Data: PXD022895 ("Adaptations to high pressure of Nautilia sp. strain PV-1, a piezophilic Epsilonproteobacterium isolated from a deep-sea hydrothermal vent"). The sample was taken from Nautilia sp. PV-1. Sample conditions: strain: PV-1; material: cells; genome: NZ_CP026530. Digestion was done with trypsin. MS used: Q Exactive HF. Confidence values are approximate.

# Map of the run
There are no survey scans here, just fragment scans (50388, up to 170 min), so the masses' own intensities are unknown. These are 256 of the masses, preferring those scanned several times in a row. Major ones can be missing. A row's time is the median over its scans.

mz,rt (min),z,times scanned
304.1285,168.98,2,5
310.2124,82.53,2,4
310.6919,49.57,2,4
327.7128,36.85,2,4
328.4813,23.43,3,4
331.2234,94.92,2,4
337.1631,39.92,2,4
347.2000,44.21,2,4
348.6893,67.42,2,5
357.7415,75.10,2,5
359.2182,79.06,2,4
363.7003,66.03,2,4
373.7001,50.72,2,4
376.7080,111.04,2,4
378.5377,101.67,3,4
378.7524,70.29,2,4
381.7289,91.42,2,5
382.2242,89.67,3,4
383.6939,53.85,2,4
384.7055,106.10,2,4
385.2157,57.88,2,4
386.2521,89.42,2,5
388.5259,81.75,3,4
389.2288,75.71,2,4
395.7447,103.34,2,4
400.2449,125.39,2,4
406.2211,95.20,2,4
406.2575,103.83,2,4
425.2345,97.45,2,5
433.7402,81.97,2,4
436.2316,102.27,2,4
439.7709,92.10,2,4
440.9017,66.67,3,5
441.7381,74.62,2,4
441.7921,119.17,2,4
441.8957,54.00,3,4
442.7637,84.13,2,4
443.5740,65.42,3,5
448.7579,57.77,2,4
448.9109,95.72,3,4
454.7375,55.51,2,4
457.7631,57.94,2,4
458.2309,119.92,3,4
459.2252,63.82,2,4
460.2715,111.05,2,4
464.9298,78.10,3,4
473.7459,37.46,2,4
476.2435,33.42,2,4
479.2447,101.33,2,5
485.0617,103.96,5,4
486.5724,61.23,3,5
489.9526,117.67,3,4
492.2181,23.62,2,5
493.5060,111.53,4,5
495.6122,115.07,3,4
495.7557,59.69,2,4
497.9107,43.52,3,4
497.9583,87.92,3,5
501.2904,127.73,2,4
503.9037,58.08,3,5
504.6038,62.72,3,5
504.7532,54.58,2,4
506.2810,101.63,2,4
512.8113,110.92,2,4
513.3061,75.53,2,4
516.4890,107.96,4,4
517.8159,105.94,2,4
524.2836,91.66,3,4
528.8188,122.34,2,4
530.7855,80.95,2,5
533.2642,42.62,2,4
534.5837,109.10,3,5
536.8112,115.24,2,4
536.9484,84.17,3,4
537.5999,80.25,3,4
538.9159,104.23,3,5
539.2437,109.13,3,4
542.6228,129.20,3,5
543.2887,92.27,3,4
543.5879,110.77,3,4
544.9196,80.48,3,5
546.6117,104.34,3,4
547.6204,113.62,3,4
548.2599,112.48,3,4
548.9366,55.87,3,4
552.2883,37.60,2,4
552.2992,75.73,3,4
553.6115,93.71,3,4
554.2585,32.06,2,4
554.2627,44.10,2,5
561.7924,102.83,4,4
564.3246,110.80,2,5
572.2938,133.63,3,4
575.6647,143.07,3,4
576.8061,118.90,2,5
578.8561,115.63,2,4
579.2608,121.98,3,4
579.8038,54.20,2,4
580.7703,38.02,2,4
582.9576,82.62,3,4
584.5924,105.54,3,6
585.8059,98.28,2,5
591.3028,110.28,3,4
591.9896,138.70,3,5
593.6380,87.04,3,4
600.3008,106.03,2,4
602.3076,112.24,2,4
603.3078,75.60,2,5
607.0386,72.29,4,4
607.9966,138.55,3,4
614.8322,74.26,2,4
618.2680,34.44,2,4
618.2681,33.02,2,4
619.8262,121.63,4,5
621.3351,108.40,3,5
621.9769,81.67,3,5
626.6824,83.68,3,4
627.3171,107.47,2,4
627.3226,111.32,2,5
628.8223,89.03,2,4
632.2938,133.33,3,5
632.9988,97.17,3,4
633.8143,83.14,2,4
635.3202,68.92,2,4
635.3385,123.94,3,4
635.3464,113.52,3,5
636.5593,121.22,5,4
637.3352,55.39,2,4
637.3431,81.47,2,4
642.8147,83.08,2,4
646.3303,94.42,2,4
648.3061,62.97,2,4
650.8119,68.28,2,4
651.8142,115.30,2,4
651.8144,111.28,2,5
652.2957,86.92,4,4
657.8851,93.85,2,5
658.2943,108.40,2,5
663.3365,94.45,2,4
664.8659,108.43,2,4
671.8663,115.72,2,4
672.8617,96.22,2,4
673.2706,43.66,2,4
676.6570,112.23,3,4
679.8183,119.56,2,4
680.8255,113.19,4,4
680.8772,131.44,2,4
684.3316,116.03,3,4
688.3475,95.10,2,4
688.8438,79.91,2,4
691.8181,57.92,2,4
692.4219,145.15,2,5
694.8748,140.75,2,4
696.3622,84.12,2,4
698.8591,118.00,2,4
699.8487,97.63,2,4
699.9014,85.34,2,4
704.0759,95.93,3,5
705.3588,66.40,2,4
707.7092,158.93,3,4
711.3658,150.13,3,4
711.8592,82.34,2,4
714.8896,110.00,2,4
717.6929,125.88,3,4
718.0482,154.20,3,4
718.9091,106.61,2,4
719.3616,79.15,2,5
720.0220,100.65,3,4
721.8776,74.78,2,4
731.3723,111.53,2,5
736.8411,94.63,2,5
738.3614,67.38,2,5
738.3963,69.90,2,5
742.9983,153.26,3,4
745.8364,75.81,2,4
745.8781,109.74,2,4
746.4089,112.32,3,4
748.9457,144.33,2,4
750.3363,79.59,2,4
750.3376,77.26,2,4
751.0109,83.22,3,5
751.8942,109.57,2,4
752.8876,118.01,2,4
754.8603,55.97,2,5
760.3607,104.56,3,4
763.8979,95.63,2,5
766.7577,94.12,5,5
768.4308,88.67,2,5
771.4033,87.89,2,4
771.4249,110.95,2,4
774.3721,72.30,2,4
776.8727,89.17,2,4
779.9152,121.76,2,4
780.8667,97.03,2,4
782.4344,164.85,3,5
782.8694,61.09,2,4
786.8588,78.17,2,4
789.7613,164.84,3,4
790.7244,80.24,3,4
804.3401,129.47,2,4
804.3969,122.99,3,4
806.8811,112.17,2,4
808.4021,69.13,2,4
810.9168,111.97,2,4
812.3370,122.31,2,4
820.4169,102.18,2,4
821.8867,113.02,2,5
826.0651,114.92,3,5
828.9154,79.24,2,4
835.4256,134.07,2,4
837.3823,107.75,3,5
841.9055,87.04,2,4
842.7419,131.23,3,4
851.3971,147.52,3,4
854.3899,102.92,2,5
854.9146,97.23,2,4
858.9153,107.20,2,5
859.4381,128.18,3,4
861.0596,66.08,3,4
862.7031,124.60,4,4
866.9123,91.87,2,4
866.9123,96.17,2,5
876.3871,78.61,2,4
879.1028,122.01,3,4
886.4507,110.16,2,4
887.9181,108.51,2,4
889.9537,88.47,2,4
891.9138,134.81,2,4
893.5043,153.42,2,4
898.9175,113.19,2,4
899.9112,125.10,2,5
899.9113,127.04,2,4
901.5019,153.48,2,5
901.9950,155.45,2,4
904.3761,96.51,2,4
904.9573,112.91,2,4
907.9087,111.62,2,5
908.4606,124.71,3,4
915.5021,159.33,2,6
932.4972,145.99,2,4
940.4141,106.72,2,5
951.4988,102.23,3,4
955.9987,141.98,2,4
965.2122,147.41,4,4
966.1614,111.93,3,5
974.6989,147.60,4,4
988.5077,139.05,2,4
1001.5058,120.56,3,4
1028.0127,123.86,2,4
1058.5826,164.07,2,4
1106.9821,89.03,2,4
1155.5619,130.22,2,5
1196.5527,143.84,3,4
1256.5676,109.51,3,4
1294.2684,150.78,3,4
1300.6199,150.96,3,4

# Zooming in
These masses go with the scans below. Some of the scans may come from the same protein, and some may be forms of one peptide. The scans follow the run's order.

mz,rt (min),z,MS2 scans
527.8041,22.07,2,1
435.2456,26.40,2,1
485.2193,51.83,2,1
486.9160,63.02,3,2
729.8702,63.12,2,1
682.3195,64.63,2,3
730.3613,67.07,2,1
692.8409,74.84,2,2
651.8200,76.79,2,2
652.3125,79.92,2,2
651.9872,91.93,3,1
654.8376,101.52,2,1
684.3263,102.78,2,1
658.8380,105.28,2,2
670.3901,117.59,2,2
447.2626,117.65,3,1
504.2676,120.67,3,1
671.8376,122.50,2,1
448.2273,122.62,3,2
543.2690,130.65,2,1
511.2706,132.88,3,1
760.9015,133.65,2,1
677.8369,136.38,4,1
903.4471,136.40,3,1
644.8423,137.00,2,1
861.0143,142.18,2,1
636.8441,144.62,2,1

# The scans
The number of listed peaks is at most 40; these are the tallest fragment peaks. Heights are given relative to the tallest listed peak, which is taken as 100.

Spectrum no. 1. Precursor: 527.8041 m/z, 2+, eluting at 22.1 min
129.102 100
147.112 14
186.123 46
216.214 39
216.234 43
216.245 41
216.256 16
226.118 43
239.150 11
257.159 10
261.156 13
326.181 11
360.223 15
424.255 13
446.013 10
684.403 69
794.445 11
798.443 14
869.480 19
Interpreted peaks: 129.10 [y1-H2O], 147.11 [y1], 186.12 [b2], 226.12 [b5-NH3²⁺], 239.15 [b3-H2O], 257.16 [b3], 261.16 [y2], 360.22 [y3], 424.26 [int. PQVV], 684.40 [y6], 794.45 [b8], 798.44 [y7], 869.48 [y8]
Putative peptide: GKANPQVVNK
How sure: 99%
Other candidates: nothing close
Source protein: Aspartyl/glutamyl-tRNA(Asn/Gln) amidotransferase subunit B (gatB, B9LA32, Nautilia profundicola)

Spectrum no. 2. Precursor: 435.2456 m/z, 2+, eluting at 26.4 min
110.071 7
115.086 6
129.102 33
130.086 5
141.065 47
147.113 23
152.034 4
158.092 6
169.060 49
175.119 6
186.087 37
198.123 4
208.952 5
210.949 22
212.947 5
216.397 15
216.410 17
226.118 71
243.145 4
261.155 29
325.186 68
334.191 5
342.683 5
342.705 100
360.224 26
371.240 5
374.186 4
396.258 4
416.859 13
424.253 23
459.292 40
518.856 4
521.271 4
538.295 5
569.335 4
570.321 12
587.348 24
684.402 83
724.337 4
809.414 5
Against scan 1, the neutral mass is about 185.12 Da lighter. The peaks in common include scan 1's y1, y2, y3 and y6.
Interpreted peaks: 129.10 [y1-H2O], 130.09 [y1-NH3], 147.11 [y1], 158.09 [a2], 169.06 [b2-NH3], 186.09 [b2], 198.12 [int. PQ-CO], 226.12 [int. PQ], 243.15 [y2-H2O], 261.16 [y2], 325.19 [int. PQV], 334.19 [y6-NH3²⁺], 342.71 [y6²⁺], 360.22 [y3], 424.25 [int. PQVV], 459.29 [y4], 538.30 [int. PQVVN], 570.32 [y5-NH3], 587.35 [y5], 684.40 [y6]
Putative peptide: ANPQVVNK
How sure: 99%
Other candidates: nothing close
Source protein: Aspartyl/glutamyl-tRNA(Asn/Gln) amidotransferase subunit B (gatB, B9LA32, Nautilia profundicola)

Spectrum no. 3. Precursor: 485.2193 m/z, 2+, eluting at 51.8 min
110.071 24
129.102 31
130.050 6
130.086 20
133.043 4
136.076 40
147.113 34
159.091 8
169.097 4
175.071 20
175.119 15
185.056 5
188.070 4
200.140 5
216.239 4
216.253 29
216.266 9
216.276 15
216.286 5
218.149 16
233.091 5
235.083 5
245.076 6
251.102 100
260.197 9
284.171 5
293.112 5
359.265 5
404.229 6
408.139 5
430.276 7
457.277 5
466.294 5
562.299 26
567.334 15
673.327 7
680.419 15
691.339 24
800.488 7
Interpreted peaks: 129.10 [y1-H2O], 130.09 [y1-NH3], 136.08 [imm. Y], 147.11 [y1], 159.09 [imm. W], 200.14 [y2-H2O], 218.15 [y2], 251.10 [a2], 293.11 [int. YE], 404.23 [y3], 408.14 [b3], 562.30 [y5], 673.33 [y6-H2O], 691.34 [y6]
Putative peptide: DYEGTWAK
How sure: 85%
Other candidates: another sequence or form (confidence 15%)
Source protein: Acetyl-coenzyme A synthetase (acsA, B9L9V3, Nautilia profundicola)

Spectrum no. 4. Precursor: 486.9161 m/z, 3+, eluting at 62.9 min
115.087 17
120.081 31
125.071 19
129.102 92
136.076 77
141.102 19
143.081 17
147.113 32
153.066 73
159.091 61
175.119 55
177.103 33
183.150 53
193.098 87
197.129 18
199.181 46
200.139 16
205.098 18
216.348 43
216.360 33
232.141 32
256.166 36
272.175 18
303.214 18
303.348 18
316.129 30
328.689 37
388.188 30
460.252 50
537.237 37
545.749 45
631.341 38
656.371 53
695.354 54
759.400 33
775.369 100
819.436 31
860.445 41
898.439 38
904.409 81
Interpreted peaks: 115.09 [a2], 125.07 [b2-H2O], 143.08 [b2], 159.09 [imm. W], 175.12 [y1], 256.17 [b3], 303.21 [y2], 388.19 [y7²⁺], 537.24 [y9-NH3²⁺], 545.75 [y9²⁺], 775.37 [y7], 904.41 [y8]
Putative peptide: AAIIWEGDNGEKR
How sure: 99%
Other candidates: nothing close
Source protein: Acetyl-coenzyme A synthetase (acsA, B9L9V3, Nautilia profundicola)

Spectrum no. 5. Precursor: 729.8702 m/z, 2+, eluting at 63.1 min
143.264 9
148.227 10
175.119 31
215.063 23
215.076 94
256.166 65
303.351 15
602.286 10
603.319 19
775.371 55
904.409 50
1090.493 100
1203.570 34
The same neutral mass as scan 4, at another charge and at about the same time. Shared peaks include that scan's b3, y1, y7 and y8.
Interpreted peaks: 175.12 [y1], 256.17 [b3], 602.29 [y10²⁺], 603.32 [y5], 775.37 [y7], 904.41 [y8], 1090.49 [y9], 1203.57 [y10]
Putative peptide: AAIIWEGDNGEKR
How sure: 99%
Other candidates: nothing close
Source protein: Acetyl-coenzyme A synthetase (acsA, B9L9V3, Nautilia profundicola)

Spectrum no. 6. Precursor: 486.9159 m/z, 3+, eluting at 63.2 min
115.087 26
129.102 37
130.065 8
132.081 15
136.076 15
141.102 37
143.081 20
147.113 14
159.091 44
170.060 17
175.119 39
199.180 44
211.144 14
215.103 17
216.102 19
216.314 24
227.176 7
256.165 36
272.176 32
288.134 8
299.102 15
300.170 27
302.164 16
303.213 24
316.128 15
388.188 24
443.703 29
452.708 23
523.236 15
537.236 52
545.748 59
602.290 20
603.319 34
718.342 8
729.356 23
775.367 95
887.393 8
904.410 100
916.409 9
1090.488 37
Same neutral mass as scan 5, in a different charge state and at about the same time. The peaks in common include scan 5's b3, y1, y5, y7, y8, y9 and y10²⁺.
Interpreted peaks: 115.09 [a2], 143.08 [b2], 159.09 [imm. W], 175.12 [y1], 199.18 [int. II-CO], 227.18 [int. II], 256.17 [b3], 272.18 [int. IW-CO], 288.13 [int. WE-CO], 300.17 [int. IW], 302.16 [y5²⁺], 303.21 [y2], 316.13 [int. WE], 388.19 [y7²⁺], 443.70 [y8-H2O²⁺], 452.71 [y8²⁺], 537.24 [y9-NH3²⁺], 545.75 [y9²⁺], 602.29 [y10²⁺], 603.32 [y5], 718.34 [y6], 775.37 [y7], 904.41 [y8], 1090.49 [y9]
Putative peptide: AAIIWEGDNGEKR
How sure: 99%
Other candidates: nothing close
Source protein: Acetyl-coenzyme A synthetase (acsA, B9L9V3, Nautilia profundicola)

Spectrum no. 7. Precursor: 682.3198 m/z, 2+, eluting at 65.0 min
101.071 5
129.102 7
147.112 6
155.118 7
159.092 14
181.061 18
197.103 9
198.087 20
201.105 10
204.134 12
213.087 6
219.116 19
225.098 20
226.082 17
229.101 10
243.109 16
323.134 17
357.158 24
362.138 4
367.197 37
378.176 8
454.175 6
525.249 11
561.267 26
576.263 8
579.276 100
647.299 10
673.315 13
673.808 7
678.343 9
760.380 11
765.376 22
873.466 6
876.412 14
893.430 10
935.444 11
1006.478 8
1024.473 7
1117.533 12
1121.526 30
Interpreted peaks: 129.10 [y1-H2O], 147.11 [y1], 219.12 [a2], 229.10 [b2-H2O], 362.14 [b3], 576.26 [y5], 647.30 [y6], 673.32 [prec-H2O²⁺], 673.81 [prec-NH3²⁺], 760.38 [y7], 873.47 [y8], 1117.53 [y10]
Putative peptide: M(+15.99)VDEILAANEDK
How sure: 90%
Other candidates: nothing close
Source protein: Aspartyl/glutamyl-tRNA(Asn/Gln) amidotransferase subunit B (gatB, B9LA32, Nautilia profundicola)

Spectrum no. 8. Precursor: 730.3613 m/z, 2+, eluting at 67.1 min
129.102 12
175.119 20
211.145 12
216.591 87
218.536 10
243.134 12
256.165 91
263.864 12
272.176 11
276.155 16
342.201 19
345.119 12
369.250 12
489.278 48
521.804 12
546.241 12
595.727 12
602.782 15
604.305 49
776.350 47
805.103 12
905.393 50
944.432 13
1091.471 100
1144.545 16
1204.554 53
Relative to scan 4, the neutral mass is about 0.98 Da heavier. Recurring here: scan 4's b3 and y1. Moved by the same mass, divided by the ion's charge: that scan's y7 to 776.35, y8 to 905.39, y9²⁺ to 546.24.
Interpreted peaks: 175.12 [y1], 256.17 [b3], 369.25 [b4], 489.28 [y4], 546.24 [y9²⁺], 602.78 [y10²⁺], 604.31 [y5], 776.35 [y7], 905.39 [y8], 1091.47 [y9], 1204.55 [y10]
Putative peptide: AAIIWEGDN(+0.98)GEKR
How sure: 99%
Other candidates: nothing close
Source protein: Acetyl-coenzyme A synthetase (acsA, B9L9V3, Nautilia profundicola)

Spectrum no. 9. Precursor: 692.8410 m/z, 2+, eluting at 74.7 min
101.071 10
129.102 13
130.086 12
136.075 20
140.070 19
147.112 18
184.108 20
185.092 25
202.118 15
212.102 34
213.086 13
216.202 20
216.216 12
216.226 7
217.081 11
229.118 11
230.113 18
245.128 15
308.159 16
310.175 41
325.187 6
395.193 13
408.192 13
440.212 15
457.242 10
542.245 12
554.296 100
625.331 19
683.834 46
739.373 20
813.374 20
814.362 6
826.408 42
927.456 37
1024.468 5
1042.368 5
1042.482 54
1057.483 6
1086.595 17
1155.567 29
Interpreted peaks: 101.07 [a1], 129.10 [y1-H2O], 130.09 [y1-NH3], 136.08 [imm. Y], 147.11 [y1], 202.12 [a2], 212.10 [b2-H2O], 213.09 [b2-NH3], 217.08 [int. DT], 229.12 [int. LD], 230.11 [b2], 245.13 [int. PF], 310.18 [y2], 325.19 [b3-H2O], 408.19 [int. PFY], 440.21 [b4-H2O], 457.24 [y3], 542.25 [b5-NH3], 554.30 [y4], 625.33 [y5], 683.83 [prec-H2O²⁺], 739.37 [y6], 813.37 [b8-H2O], 814.36 [b8-NH3], 826.41 [y7], 927.46 [y8], 1024.47 [y9-H2O], 1042.48 [y9], 1057.48 [b10-H2O], 1155.57 [y10]
Putative peptide: QTLDTSNAPFYK
How sure: 99%
Other candidates: nothing close
Source protein: Acetyl-coenzyme A synthetase (acsA, B9L9V3, Nautilia profundicola)

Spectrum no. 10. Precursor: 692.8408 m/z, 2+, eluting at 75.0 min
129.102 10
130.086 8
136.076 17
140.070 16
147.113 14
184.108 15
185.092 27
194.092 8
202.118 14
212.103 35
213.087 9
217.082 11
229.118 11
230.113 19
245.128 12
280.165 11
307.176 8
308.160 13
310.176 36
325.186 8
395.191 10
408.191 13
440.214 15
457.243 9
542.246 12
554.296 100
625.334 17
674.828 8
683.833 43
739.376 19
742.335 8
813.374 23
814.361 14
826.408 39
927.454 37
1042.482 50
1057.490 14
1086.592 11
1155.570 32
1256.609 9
The same precursor as scan 9 and at about the same time. Recurring here: that scan's y3, y4, y5, y6, y7, y8, y9 and y10.
Interpreted peaks: 129.10 [y1-H2O], 130.09 [y1-NH3], 136.08 [imm. Y], 147.11 [y1], 202.12 [a2], 212.10 [b2-H2O], 213.09 [b2-NH3], 217.08 [int. DT], 229.12 [int. LD], 230.11 [b2], 245.13 [int. PF], 310.18 [y2], 325.19 [b3-H2O], 408.19 [int. PFY], 440.21 [b4-H2O], 457.24 [y3], 542.25 [b5-NH3], 554.30 [y4], 625.33 [y5], 683.83 [prec-H2O²⁺], 739.38 [y6], 742.34 [b7-H2O], 813.37 [b8-H2O], 814.36 [b8-NH3], 826.41 [y7], 927.45 [y8], 1042.48 [y9], 1057.49 [b10-H2O], 1155.57 [y10], 1256.61 [y11]
Putative peptide: QTLDTSNAPFYK
How sure: 99%
Other candidates: nothing close
Source protein: Acetyl-coenzyme A synthetase (acsA, B9L9V3, Nautilia profundicola)

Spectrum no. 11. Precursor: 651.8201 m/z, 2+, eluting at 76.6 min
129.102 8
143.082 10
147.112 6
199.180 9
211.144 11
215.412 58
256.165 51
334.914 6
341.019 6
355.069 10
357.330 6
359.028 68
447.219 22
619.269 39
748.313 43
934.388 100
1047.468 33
Compared with scan 5, the neutral mass is about 156.10 Da lighter. Recurring here: that scan's b3. Moved by the same mass: scan 5's y5 to 447.22 (y4 here), y7 to 619.27 (y6 here), y8 to 748.31 (y7 here), y9 to 934.39 (y8 here), y10 to 1047.47 (y9 here).
Interpreted peaks: 129.10 [y1-H2O], 143.08 [b2], 147.11 [y1], 256.17 [b3], 447.22 [y4], 619.27 [y6], 748.31 [y7], 934.39 [y8], 1047.47 [y9]
Putative peptide: AAIIWEGDNGEK
How sure: 99%
Other candidates: nothing close
Source protein: Acetyl-coenzyme A synthetase (acsA, B9L9V3, Nautilia profundicola)

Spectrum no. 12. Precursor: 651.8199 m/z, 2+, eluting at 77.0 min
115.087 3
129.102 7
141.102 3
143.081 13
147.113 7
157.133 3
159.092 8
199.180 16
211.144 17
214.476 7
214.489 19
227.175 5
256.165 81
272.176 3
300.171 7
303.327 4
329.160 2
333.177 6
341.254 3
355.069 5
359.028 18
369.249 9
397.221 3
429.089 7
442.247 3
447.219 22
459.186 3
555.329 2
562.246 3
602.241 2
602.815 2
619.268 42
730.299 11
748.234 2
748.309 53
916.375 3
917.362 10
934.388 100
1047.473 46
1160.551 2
The same precursor as scan 11 and at about the same time. Shared peaks include that scan's b2, b3, y1, y4, y6, y7, y8 and y9.
Interpreted peaks: 115.09 [a2], 129.10 [y1-H2O], 143.08 [b2], 147.11 [y1], 159.09 [imm. W], 199.18 [int. II-CO], 227.18 [int. II], 256.17 [b3], 272.18 [int. IW-CO], 300.17 [int. IW], 333.18 [y3], 341.25 [a4], 369.25 [b4], 447.22 [y4], 459.19 [y8-NH3²⁺], 555.33 [b5], 562.25 [y5], 602.24 [y6-NH3], 619.27 [y6], 730.30 [y7-H2O], 748.31 [y7], 916.38 [y8-H2O], 917.36 [y8-NH3], 934.39 [y8], 1047.47 [y9], 1160.55 [y10]
Putative peptide: AAIIWEGDNGEK
How sure: 99%
Other candidates: nothing close
Source protein: Acetyl-coenzyme A synthetase (acsA, B9L9V3, Nautilia profundicola)

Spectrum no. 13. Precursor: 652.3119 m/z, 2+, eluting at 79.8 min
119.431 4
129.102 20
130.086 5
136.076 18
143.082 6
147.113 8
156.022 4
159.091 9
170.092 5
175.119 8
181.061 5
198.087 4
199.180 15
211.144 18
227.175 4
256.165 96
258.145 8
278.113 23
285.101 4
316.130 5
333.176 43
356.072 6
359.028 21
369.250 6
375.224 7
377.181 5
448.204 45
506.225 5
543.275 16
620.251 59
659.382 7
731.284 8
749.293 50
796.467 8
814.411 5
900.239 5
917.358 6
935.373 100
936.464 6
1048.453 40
Compared with scan 11, the neutral mass is about 0.98 Da heavier. The peaks in common include scan 11's b2, b3 and y1. Moved by the same mass: that scan's y4 to 448.20, y6 to 620.25, y7 to 749.29, y8 to 935.37, y9 to 1048.45.
Interpreted peaks: 129.10 [y1-H2O], 130.09 [y1-NH3], 143.08 [b2], 147.11 [y1], 159.09 [imm. W], 199.18 [int. II-CO], 227.18 [int. II], 256.17 [b3], 258.15 [y2-H2O], 316.13 [int. WE], 333.18 [y3], 369.25 [b4], 448.20 [y4], 620.25 [y6], 731.28 [y7-H2O], 749.29 [y7], 917.36 [y8-H2O], 935.37 [y8], 1048.45 [y9]
Putative peptide: AAIIWEGDN(+0.98)GEK
How sure: 99%
Other candidates: nothing close
Source protein: Acetyl-coenzyme A synthetase (acsA, B9L9V3, Nautilia profundicola)

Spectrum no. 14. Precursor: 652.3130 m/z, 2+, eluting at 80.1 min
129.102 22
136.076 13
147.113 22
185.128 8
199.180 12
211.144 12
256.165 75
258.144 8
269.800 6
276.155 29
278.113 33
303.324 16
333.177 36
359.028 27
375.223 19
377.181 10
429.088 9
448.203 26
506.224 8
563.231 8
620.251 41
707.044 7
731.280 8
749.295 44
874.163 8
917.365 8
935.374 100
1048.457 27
The same precursor as scan 13 and at about the same time. Shared peaks include scan 13's b3, y1, y3, y4, y6, y7, y8 and y9.
Interpreted peaks: 129.10 [y1-H2O], 147.11 [y1], 185.13 [int. AI], 256.17 [b3], 258.14 [y2-H2O], 276.16 [y2], 333.18 [y3], 448.20 [y4], 563.23 [y5], 620.25 [y6], 731.28 [y7-H2O], 749.30 [y7], 917.37 [y8-H2O], 935.37 [y8], 1048.46 [y9]
Putative peptide: AAIIWEGDN(+0.98)GEK
How sure: 99%
Other candidates: nothing close
Source protein: Acetyl-coenzyme A synthetase (acsA, B9L9V3, Nautilia profundicola)

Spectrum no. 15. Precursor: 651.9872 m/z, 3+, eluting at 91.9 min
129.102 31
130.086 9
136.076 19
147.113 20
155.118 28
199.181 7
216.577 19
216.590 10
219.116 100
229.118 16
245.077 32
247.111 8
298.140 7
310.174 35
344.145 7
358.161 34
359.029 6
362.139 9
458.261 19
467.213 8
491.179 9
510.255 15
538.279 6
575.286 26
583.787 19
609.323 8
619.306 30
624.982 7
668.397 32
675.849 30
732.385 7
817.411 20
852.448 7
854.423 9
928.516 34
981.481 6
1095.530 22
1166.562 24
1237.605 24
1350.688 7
Compared with scan 7, this peptide measures about 590.31 Da heavier. Shared peaks include that scan's b3 and y1. Shifted by that mass: scan 7's y5 to 1166.56 (y10 here), y6 to 1237.61 (y11 here), y7 to 1350.69 (y12 here).
Interpreted peaks: 129.10 [y1-H2O], 130.09 [y1-NH3], 136.08 [imm. Y], 147.11 [y1], 219.12 [a2], 245.08 [int. DE], 247.11 [b2], 298.14 [b3-CH4SO], 310.17 [y2], 344.15 [int. VDE], 358.16 [int. DEI], 362.14 [b3], 491.18 [b4], 510.26 [y4], 583.79 [y10²⁺], 609.32 [y5], 619.31 [y11²⁺], 675.85 [y12²⁺], 732.39 [y13²⁺], 852.45 [y7], 854.42 [y15²⁺], 981.48 [y8], 1095.53 [y9], 1166.56 [y10], 1237.61 [y11], 1350.69 [y12]
Putative peptide: M(+15.99)VDEILAANEDKVAEYK
How sure: 99%
Other candidates: nothing close
Source protein: Aspartyl/glutamyl-tRNA(Asn/Gln) amidotransferase subunit B (gatB, B9LA32, Nautilia profundicola)

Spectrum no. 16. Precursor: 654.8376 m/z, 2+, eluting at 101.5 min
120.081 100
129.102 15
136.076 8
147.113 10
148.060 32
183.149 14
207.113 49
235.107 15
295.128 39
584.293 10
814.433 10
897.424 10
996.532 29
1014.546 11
Interpreted peaks: 120.08 [imm. F], 148.06 [y1], 207.11 [int. SF-CO], 235.11 [int. SF], 295.13 [y2], 814.43 [b7], 996.53 [b9-H2O], 1014.55 [b9]
Putative peptide: KLLEENSISFE
How sure: 90%
Other candidates: nothing close
Source protein: ACT domain protein (NAMH_0987, B9L9T0, Nautilia profundicola)

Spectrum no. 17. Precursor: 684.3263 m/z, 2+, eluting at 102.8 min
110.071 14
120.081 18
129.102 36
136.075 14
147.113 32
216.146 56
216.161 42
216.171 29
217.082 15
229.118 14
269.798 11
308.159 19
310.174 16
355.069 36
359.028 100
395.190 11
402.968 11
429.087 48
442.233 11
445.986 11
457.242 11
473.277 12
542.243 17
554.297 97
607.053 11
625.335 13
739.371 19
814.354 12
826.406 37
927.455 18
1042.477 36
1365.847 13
Compared with scan 10, this peptide measures about 17.03 Da lighter. Recurring here: scan 10's y2, y3, y4, y5, y6, y7, y8 and y9.
Interpreted peaks: 120.08 [imm. F], 129.10 [y1-H2O], 136.08 [imm. Y], 147.11 [y1], 217.08 [int. DT], 229.12 [int. LD], 308.16 [b3-H2O], 310.17 [y2], 457.24 [y3], 542.24 [b5], 554.30 [y4], 625.34 [y5], 739.37 [y6], 814.35 [b8], 826.41 [y7], 927.46 [y8], 1042.48 [y9]
Putative peptide: (-17.03)-QTLDTSNAPFYK
How sure: 99%
Other candidates: nothing close
Source protein: Acetyl-coenzyme A synthetase (acsA, B9L9V3, Nautilia profundicola)

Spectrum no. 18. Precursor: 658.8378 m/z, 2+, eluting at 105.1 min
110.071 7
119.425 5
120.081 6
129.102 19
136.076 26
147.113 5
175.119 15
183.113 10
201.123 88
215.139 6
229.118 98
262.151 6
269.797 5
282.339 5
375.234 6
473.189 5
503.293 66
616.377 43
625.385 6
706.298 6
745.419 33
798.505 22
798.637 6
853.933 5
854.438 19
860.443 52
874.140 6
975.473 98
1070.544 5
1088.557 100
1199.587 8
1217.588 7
Interpreted peaks: 175.12 [y1], 201.12 [a2], 229.12 [b2], 262.15 [y2], 375.23 [y3], 473.19 [int. EIDD], 503.29 [y5], 616.38 [y6], 745.42 [y7], 860.44 [y8], 975.47 [y9], 1070.54 [y10-H2O], 1088.56 [y10], 1199.59 [y11-H2O], 1217.59 [y11]
Putative peptide: VEIDDEIGALSR
How sure: 99%
Other candidates: nothing close
Source protein: ACT domain protein (NAMH_0987, B9L9T0, Nautilia profundicola)

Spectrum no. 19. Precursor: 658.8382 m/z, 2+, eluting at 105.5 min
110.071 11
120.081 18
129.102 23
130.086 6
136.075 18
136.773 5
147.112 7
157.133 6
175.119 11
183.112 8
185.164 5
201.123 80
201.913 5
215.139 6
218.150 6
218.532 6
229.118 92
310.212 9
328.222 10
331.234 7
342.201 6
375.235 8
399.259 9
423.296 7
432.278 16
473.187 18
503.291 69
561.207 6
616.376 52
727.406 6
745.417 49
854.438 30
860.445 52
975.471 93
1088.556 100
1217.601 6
The same precursor as scan 18 and at about the same time. The peaks in common include that scan's y3, y5, y6, y7, y8, y9, y10 and y11.
Interpreted peaks: 175.12 [y1], 201.12 [a2], 229.12 [b2], 342.20 [b3], 375.24 [y3], 473.19 [int. EIDD], 503.29 [y5], 616.38 [y6], 727.41 [y7-H2O], 745.42 [y7], 860.45 [y8], 975.47 [y9], 1088.56 [y10], 1217.60 [y11]
Putative peptide: VEIDDEIGALSR
How sure: 99%
Other candidates: nothing close
Source protein: ACT domain protein (NAMH_0987, B9L9T0, Nautilia profundicola)

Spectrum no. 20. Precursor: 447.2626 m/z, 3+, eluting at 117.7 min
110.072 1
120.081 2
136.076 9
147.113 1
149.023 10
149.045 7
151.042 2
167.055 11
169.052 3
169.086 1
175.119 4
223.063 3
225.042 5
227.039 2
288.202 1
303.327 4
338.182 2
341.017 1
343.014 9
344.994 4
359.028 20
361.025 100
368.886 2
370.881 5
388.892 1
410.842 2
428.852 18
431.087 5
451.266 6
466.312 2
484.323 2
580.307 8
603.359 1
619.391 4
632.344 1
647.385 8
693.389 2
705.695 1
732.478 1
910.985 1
Interpreted peaks: 136.08 [imm. Y], 175.12 [y1], 338.18 [y2], 451.27 [y3], 466.31 [b4-H2O], 484.32 [b4], 580.31 [y4], 619.39 [a5], 647.39 [b5], 693.39 [y5]
Putative peptide: RIITYLELYR
How sure: 99%
Other candidates: nothing close
Source protein: Acetyl-coenzyme A synthetase (acsA, B9L9V3, Nautilia profundicola)

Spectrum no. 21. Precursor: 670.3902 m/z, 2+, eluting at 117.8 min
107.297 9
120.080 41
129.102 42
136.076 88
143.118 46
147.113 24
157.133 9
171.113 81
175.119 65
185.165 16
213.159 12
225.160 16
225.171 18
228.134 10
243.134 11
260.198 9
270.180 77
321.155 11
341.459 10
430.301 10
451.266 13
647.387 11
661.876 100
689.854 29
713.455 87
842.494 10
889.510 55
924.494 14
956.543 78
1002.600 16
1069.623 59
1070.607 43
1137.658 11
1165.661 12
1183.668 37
Same neutral mass as scan 20, in a different charge state and at about the same time. Shared peaks include that scan's b5, y1 and y3.
Interpreted peaks: 136.08 [imm. Y], 175.12 [y1], 321.16 [y2-NH3], 451.27 [y3], 647.39 [b5], 661.88 [prec-NH3²⁺], 889.51 [b7], 1002.60 [b8], 1165.66 [b9], 1183.67 [y9]
Putative peptide: RIITYLELYR
How sure: 99%
Other candidates: nothing close
Source protein: Acetyl-coenzyme A synthetase (acsA, B9L9V3, Nautilia profundicola)

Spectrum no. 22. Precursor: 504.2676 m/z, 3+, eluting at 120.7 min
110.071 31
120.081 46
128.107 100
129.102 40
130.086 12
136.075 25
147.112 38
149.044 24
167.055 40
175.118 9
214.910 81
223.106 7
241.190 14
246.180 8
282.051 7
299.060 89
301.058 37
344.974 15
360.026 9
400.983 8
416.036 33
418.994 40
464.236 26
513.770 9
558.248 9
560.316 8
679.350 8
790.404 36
Interpreted peaks: no assignments
Putative peptide: no reliable match

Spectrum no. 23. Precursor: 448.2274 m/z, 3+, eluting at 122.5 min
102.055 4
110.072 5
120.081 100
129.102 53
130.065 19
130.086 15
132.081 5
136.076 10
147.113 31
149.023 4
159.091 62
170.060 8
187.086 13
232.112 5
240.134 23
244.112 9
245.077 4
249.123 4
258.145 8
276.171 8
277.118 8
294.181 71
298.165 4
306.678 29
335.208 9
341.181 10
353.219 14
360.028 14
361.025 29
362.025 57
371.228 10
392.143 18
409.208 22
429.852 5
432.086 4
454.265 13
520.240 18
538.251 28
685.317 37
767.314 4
Interpreted peaks: 102.06 [a1], 120.08 [imm. F], 129.10 [y1-H2O], 130.09 [y1-NH3], 147.11 [y1], 159.09 [imm. W], 240.13 [b2-H2O], 245.08 [int. ED], 249.12 [int. FE-CO], 258.15 [b2], 276.17 [y2-H2O], 277.12 [int. FE], 294.18 [y2], 353.22 [b3-H2O], 371.23 [b3], 392.14 [int. FED], 409.21 [y3], 454.27 [b4-H2O], 520.24 [y4-H2O], 538.25 [y4], 685.32 [y5]
Putative peptide: EKITWFEDFK
How sure: 99%
Other candidates: nothing close
Source protein: Acetyl-coenzyme A synthetase (acsA, B9L9V3, Nautilia profundicola)

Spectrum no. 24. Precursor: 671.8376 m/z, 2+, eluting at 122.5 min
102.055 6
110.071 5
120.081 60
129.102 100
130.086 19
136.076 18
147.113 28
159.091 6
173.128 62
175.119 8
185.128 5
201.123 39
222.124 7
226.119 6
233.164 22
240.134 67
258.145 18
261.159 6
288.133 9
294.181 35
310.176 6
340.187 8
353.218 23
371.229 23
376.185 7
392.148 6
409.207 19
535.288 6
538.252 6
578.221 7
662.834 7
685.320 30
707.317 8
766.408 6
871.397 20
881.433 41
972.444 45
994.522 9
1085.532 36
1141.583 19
The same neutral mass as scan 23, in a different charge state and at about the same time. The peaks in common include that scan's b2, b3, y1, y2, y3, y4 and y5.
Interpreted peaks: 102.06 [a1], 120.08 [imm. F], 129.10 [y1-H2O], 130.09 [y1-NH3], 147.11 [y1], 159.09 [imm. W], 240.13 [b2-H2O], 258.15 [b2], 288.13 [int. TW], 294.18 [y2], 353.22 [b3-H2O], 371.23 [b3], 392.15 [int. FED], 409.21 [y3], 538.25 [y4], 578.22 [int. WFED], 662.83 [prec-H2O²⁺], 685.32 [y5], 871.40 [y6], 972.44 [y7], 1085.53 [y8]
Putative peptide: EKITWFEDFK
How sure: 99%
Other candidates: nothing close
Source protein: Acetyl-coenzyme A synthetase (acsA, B9L9V3, Nautilia profundicola)

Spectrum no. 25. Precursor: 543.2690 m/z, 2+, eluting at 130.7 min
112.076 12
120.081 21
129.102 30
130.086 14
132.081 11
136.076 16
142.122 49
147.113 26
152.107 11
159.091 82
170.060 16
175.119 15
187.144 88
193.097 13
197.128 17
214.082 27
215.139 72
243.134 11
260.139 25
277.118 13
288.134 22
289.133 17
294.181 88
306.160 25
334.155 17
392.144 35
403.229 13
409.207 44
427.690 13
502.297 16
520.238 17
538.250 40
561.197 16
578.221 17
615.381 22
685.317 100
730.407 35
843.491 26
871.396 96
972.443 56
Against scan 23, the neutral mass is about 257.14 Da lighter. Shared peaks include that scan's y1, y2, y3, y4 and y5.
Interpreted peaks: 120.08 [imm. F], 129.10 [y1-H2O], 130.09 [y1-NH3], 147.11 [y1], 159.09 [imm. W], 187.14 [a2], 197.13 [b2-H2O], 215.14 [b2], 260.14 [int. TW-CO], 277.12 [int. FE], 288.13 [int. TW], 294.18 [y2], 334.16 [y5-H2O²⁺], 392.14 [int. FED], 409.21 [y3], 427.69 [y6-NH3²⁺], 520.24 [y4-H2O], 538.25 [y4], 578.22 [int. WFED], 685.32 [y5], 871.40 [y6], 972.44 [y7]
Putative peptide: ITWFEDFK
How sure: 99%
Other candidates: nothing close
Source protein: Acetyl-coenzyme A synthetase (acsA, B9L9V3, Nautilia profundicola)

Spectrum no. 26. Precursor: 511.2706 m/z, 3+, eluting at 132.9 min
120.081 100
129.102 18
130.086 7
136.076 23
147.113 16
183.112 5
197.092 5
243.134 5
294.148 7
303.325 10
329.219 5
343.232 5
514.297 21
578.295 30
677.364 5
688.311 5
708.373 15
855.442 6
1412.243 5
Interpreted peaks: 120.08 [imm. F], 129.10 [y1-H2O], 130.09 [y1-NH3], 147.11 [y1], 294.15 [y2], 329.22 [a3], 514.30 [y5-CH4SO], 578.30 [y5], 677.36 [y6], 708.37 [b6], 855.44 [b7]
Putative peptide: DKLFGFFVGQVM(+15.99)K
How sure: 90%
Other candidates: nothing close
Source protein: Aspartyl/glutamyl-tRNA(Asn/Gln) amidotransferase subunit B (gatB, B9LA32, Nautilia profundicola)

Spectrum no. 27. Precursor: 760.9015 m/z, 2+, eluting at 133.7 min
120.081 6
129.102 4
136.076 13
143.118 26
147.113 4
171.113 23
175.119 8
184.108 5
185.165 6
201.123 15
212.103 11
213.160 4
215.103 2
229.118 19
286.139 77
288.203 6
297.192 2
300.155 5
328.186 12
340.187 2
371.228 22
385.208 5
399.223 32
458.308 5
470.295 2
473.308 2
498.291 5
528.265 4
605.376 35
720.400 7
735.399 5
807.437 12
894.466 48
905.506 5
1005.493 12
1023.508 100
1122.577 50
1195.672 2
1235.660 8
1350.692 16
Interpreted peaks: 120.08 [imm. F], 143.12 [a2], 171.11 [b2], 175.12 [y1], 185.17 [int. LV-CO], 201.12 [int. DL-CO], 213.16 [int. LV], 215.10 [int. VD], 229.12 [int. DL], 286.14 [b3], 288.20 [y2], 328.19 [int. VDL], 371.23 [a4], 399.22 [b4], 458.31 [y4], 470.30 [a5], 498.29 [b5], 605.38 [y5], 720.40 [y6], 807.44 [y7], 894.47 [y8], 1005.49 [y9-H2O], 1023.51 [y9], 1122.58 [y10], 1235.66 [y11], 1350.69 [y12]
Putative peptide: AVDLVESSDFGLLR
How sure: 99%
Other candidates: nothing close
Source protein: ACT domain protein (NAMH_0987, B9L9T0, Nautilia profundicola)

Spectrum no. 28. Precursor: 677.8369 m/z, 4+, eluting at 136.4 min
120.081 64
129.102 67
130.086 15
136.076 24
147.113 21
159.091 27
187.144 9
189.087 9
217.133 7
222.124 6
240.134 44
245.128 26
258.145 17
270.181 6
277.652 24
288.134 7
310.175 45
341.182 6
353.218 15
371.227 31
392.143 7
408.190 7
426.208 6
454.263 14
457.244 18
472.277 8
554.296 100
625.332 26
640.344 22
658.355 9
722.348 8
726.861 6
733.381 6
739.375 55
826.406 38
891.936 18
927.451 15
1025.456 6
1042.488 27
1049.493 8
Relative to scan 9, this peptide measures about 1323.65 Da heavier. Recurring here: that scan's y2, y3, y4, y5, y6, y7, y8 and y9.
Interpreted peaks: 120.08 [imm. F], 129.10 [y1-H2O], 130.09 [y1-NH3], 136.08 [imm. Y], 147.11 [y1], 159.09 [imm. W], 189.09 [int. TS], 217.13 [int. PF-CO], 240.13 [b2-H2O], 245.13 [int. PF], 258.15 [b2], 277.65 [y4²⁺], 288.13 [int. TW], 310.18 [y2], 353.22 [b3-H2O], 371.23 [b3], 392.14 [int. FED], 408.19 [int. PFY], 454.26 [b4-H2O], 457.24 [y3], 472.28 [b4], 554.30 [y4], 625.33 [y5], 640.34 [b5-H2O], 658.36 [b5], 722.35 [y6-NH3], 726.86 [b11²⁺], 739.38 [y6], 826.41 [y7], 927.45 [y8], 1025.46 [y9-NH3], 1042.49 [y9], 1049.49 [b8]
Putative peptide: EKITWFEDFKQTLDTSNAPFYK
How sure: 99%
Other candidates: nothing close
Source protein: Acetyl-coenzyme A synthetase (acsA, B9L9V3, Nautilia profundicola)

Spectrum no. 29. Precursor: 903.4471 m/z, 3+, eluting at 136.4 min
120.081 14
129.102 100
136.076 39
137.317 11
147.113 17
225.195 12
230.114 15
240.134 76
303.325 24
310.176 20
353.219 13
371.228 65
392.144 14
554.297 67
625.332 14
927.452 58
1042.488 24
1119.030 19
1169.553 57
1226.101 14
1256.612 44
The same neutral mass as scan 28, in a different charge state and at about the same time. Shared peaks include scan 28's b3, y1, y2, y4, y5, y8 and y9.
Interpreted peaks: 120.08 [imm. F], 129.10 [y1-H2O], 136.08 [imm. Y], 147.11 [y1], 230.11 [int. QT], 240.13 [b2-H2O], 310.18 [y2], 353.22 [b3-H2O], 371.23 [b3], 392.14 [int. FED], 554.30 [y4], 625.33 [y5], 927.45 [y8], 1042.49 [y9], 1119.03 [y18²⁺], 1169.55 [y19²⁺], 1226.10 [y20²⁺], 1256.61 [y11]
Putative peptide: EKITWFEDFKQTLDTSNAPFYK
How sure: 90%
Other candidates: nothing close
Source protein: Acetyl-coenzyme A synthetase (acsA, B9L9V3, Nautilia profundicola)

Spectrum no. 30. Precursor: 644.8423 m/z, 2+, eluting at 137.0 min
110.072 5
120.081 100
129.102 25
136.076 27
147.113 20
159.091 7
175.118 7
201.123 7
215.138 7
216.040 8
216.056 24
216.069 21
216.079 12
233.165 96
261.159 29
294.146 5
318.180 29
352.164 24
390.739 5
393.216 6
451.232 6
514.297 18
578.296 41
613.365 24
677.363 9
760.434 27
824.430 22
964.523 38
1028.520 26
Compared with scan 26, this peptide measures about 243.12 Da lighter. Shared peaks include scan 26's y1, y2, y5 and y6.
Interpreted peaks: 120.08 [imm. F], 129.10 [y1-H2O], 147.11 [y1], 233.17 [a2], 261.16 [b2], 294.15 [y2], 318.18 [b3], 352.16 [int. FGF], 393.22 [y3], 451.23 [int. GFFV], 514.30 [y5-CH4SO], 578.30 [y5], 613.37 [y6-CH4SO], 677.36 [y6], 760.43 [y7-CH4SO], 824.43 [y7], 964.52 [y9-CH4SO], 1028.52 [y9]
Putative peptide: LFGFFVGQVM(+15.99)K
How sure: 99%
Other candidates: nothing close
Source protein: Aspartyl/glutamyl-tRNA(Asn/Gln) amidotransferase subunit B (gatB, B9LA32, Nautilia profundicola)

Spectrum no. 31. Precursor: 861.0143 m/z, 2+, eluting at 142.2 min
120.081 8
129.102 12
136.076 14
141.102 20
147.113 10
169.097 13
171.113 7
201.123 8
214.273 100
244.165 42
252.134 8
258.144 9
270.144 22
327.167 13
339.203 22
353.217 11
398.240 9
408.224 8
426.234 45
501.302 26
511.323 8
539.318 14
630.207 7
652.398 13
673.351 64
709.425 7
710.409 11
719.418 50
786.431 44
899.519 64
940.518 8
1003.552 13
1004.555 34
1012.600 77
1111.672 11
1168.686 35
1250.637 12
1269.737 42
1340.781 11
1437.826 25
Interpreted peaks: no assignments
Putative peptide: not identified

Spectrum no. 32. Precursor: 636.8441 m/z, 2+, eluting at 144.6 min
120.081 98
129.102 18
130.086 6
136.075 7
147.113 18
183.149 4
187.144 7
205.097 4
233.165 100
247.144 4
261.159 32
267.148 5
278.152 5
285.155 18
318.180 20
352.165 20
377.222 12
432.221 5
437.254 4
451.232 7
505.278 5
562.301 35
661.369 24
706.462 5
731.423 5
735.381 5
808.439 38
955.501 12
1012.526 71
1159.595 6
Compared with scan 30, the neutral mass is about 16.00 Da lighter. Shared peaks include scan 30's b2, b3 and y1. Moved by the same mass: that scan's y2 to 278.15, y3 to 377.22, y5 to 562.30, y6 to 661.37, y7 to 808.44.
Interpreted peaks: 120.08 [imm. F], 129.10 [y1-H2O], 130.09 [y1-NH3], 147.11 [y1], 205.10 [int. FG], 233.17 [a2], 247.14 [int. FV], 261.16 [b2], 278.15 [y2], 285.16 [int. VGQ], 318.18 [b3], 352.17 [int. FGF], 377.22 [y3], 432.22 [int. FVGQ], 451.23 [int. GFFV], 505.28 [y4], 562.30 [y5], 661.37 [y6], 808.44 [y7], 955.50 [y8], 1012.53 [y9], 1159.60 [y10]
Putative peptide: LFGFFVGQVMK
How sure: 99%
Other candidates: nothing close
Source protein: Aspartyl/glutamyl-tRNA(Asn/Gln) amidotransferase subunit B (gatB, B9LA32, Nautilia profundicola)

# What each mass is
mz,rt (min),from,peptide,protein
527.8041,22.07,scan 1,GKANPQVVNK,gatB
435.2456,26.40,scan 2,ANPQVVNK,gatB
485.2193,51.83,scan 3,DYEGTWAK,acsA
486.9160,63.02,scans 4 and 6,AAIIWEGDNGEKR,acsA
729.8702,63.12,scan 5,AAIIWEGDNGEKR,acsA
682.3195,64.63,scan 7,M(+15.99)VDEILAANEDK,gatB
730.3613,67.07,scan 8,AAIIWEGDN(+0.98)GEKR,acsA
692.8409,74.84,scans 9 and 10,QTLDTSNAPFYK,acsA
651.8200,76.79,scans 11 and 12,AAIIWEGDNGEK,acsA
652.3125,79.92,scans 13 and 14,AAIIWEGDN(+0.98)GEK,acsA
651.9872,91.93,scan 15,M(+15.99)VDEILAANEDKVAEYK,gatB
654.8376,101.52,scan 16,KLLEENSISFE,ACT domain protein (B9L9T0)
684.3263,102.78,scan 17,(-17.03)-QTLDTSNAPFYK,acsA
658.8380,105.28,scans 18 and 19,VEIDDEIGALSR,ACT domain protein (B9L9T0)
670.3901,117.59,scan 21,RIITYLELYR,acsA
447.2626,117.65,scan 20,RIITYLELYR,acsA
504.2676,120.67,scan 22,not assigned,-
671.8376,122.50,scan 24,EKITWFEDFK,acsA
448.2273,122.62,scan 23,EKITWFEDFK,acsA
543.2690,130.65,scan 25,ITWFEDFK,acsA
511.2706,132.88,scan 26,DKLFGFFVGQVM(+15.99)K,gatB
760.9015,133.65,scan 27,AVDLVESSDFGLLR,ACT domain protein (B9L9T0)
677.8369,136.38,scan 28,EKITWFEDFKQTLDTSNAPFYK,acsA
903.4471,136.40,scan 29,EKITWFEDFKQTLDTSNAPFYK,acsA
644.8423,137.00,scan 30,LFGFFVGQVM(+15.99)K,gatB
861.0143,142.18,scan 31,not assigned,-
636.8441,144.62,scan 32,LFGFFVGQVMK,gatB

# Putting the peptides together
- Scans 1, 2, 7, 15, 26, 30 and 32: 6 peptides of Aspartyl/glutamyl-tRNA(Asn/Gln) amidotransferase subunit B (gatB, B9LA32, Nautilia profundicola). These scans cover residues 422-438, 442-454 and 458-467 of its 474 residues.
- Scans 3, 4, 5, 6, 8, 9, 10, 11, 12, 13, 14, 17, 20, 21, 23, 24, 25, 28 and 29: 8 peptides of Acetyl-coenzyme A synthetase (acsA, B9L9V3, Nautilia profundicola). These scans cover residues 34-41, 45-66 and 91-112 of its 651 residues.
- Scans 16, 18, 19 and 27: 3 peptides of ACT domain protein (NAMH_0987, B9L9T0, Nautilia profundicola). These scans cover residues 31-44, 72-83 and 123-133 of its 133 residues.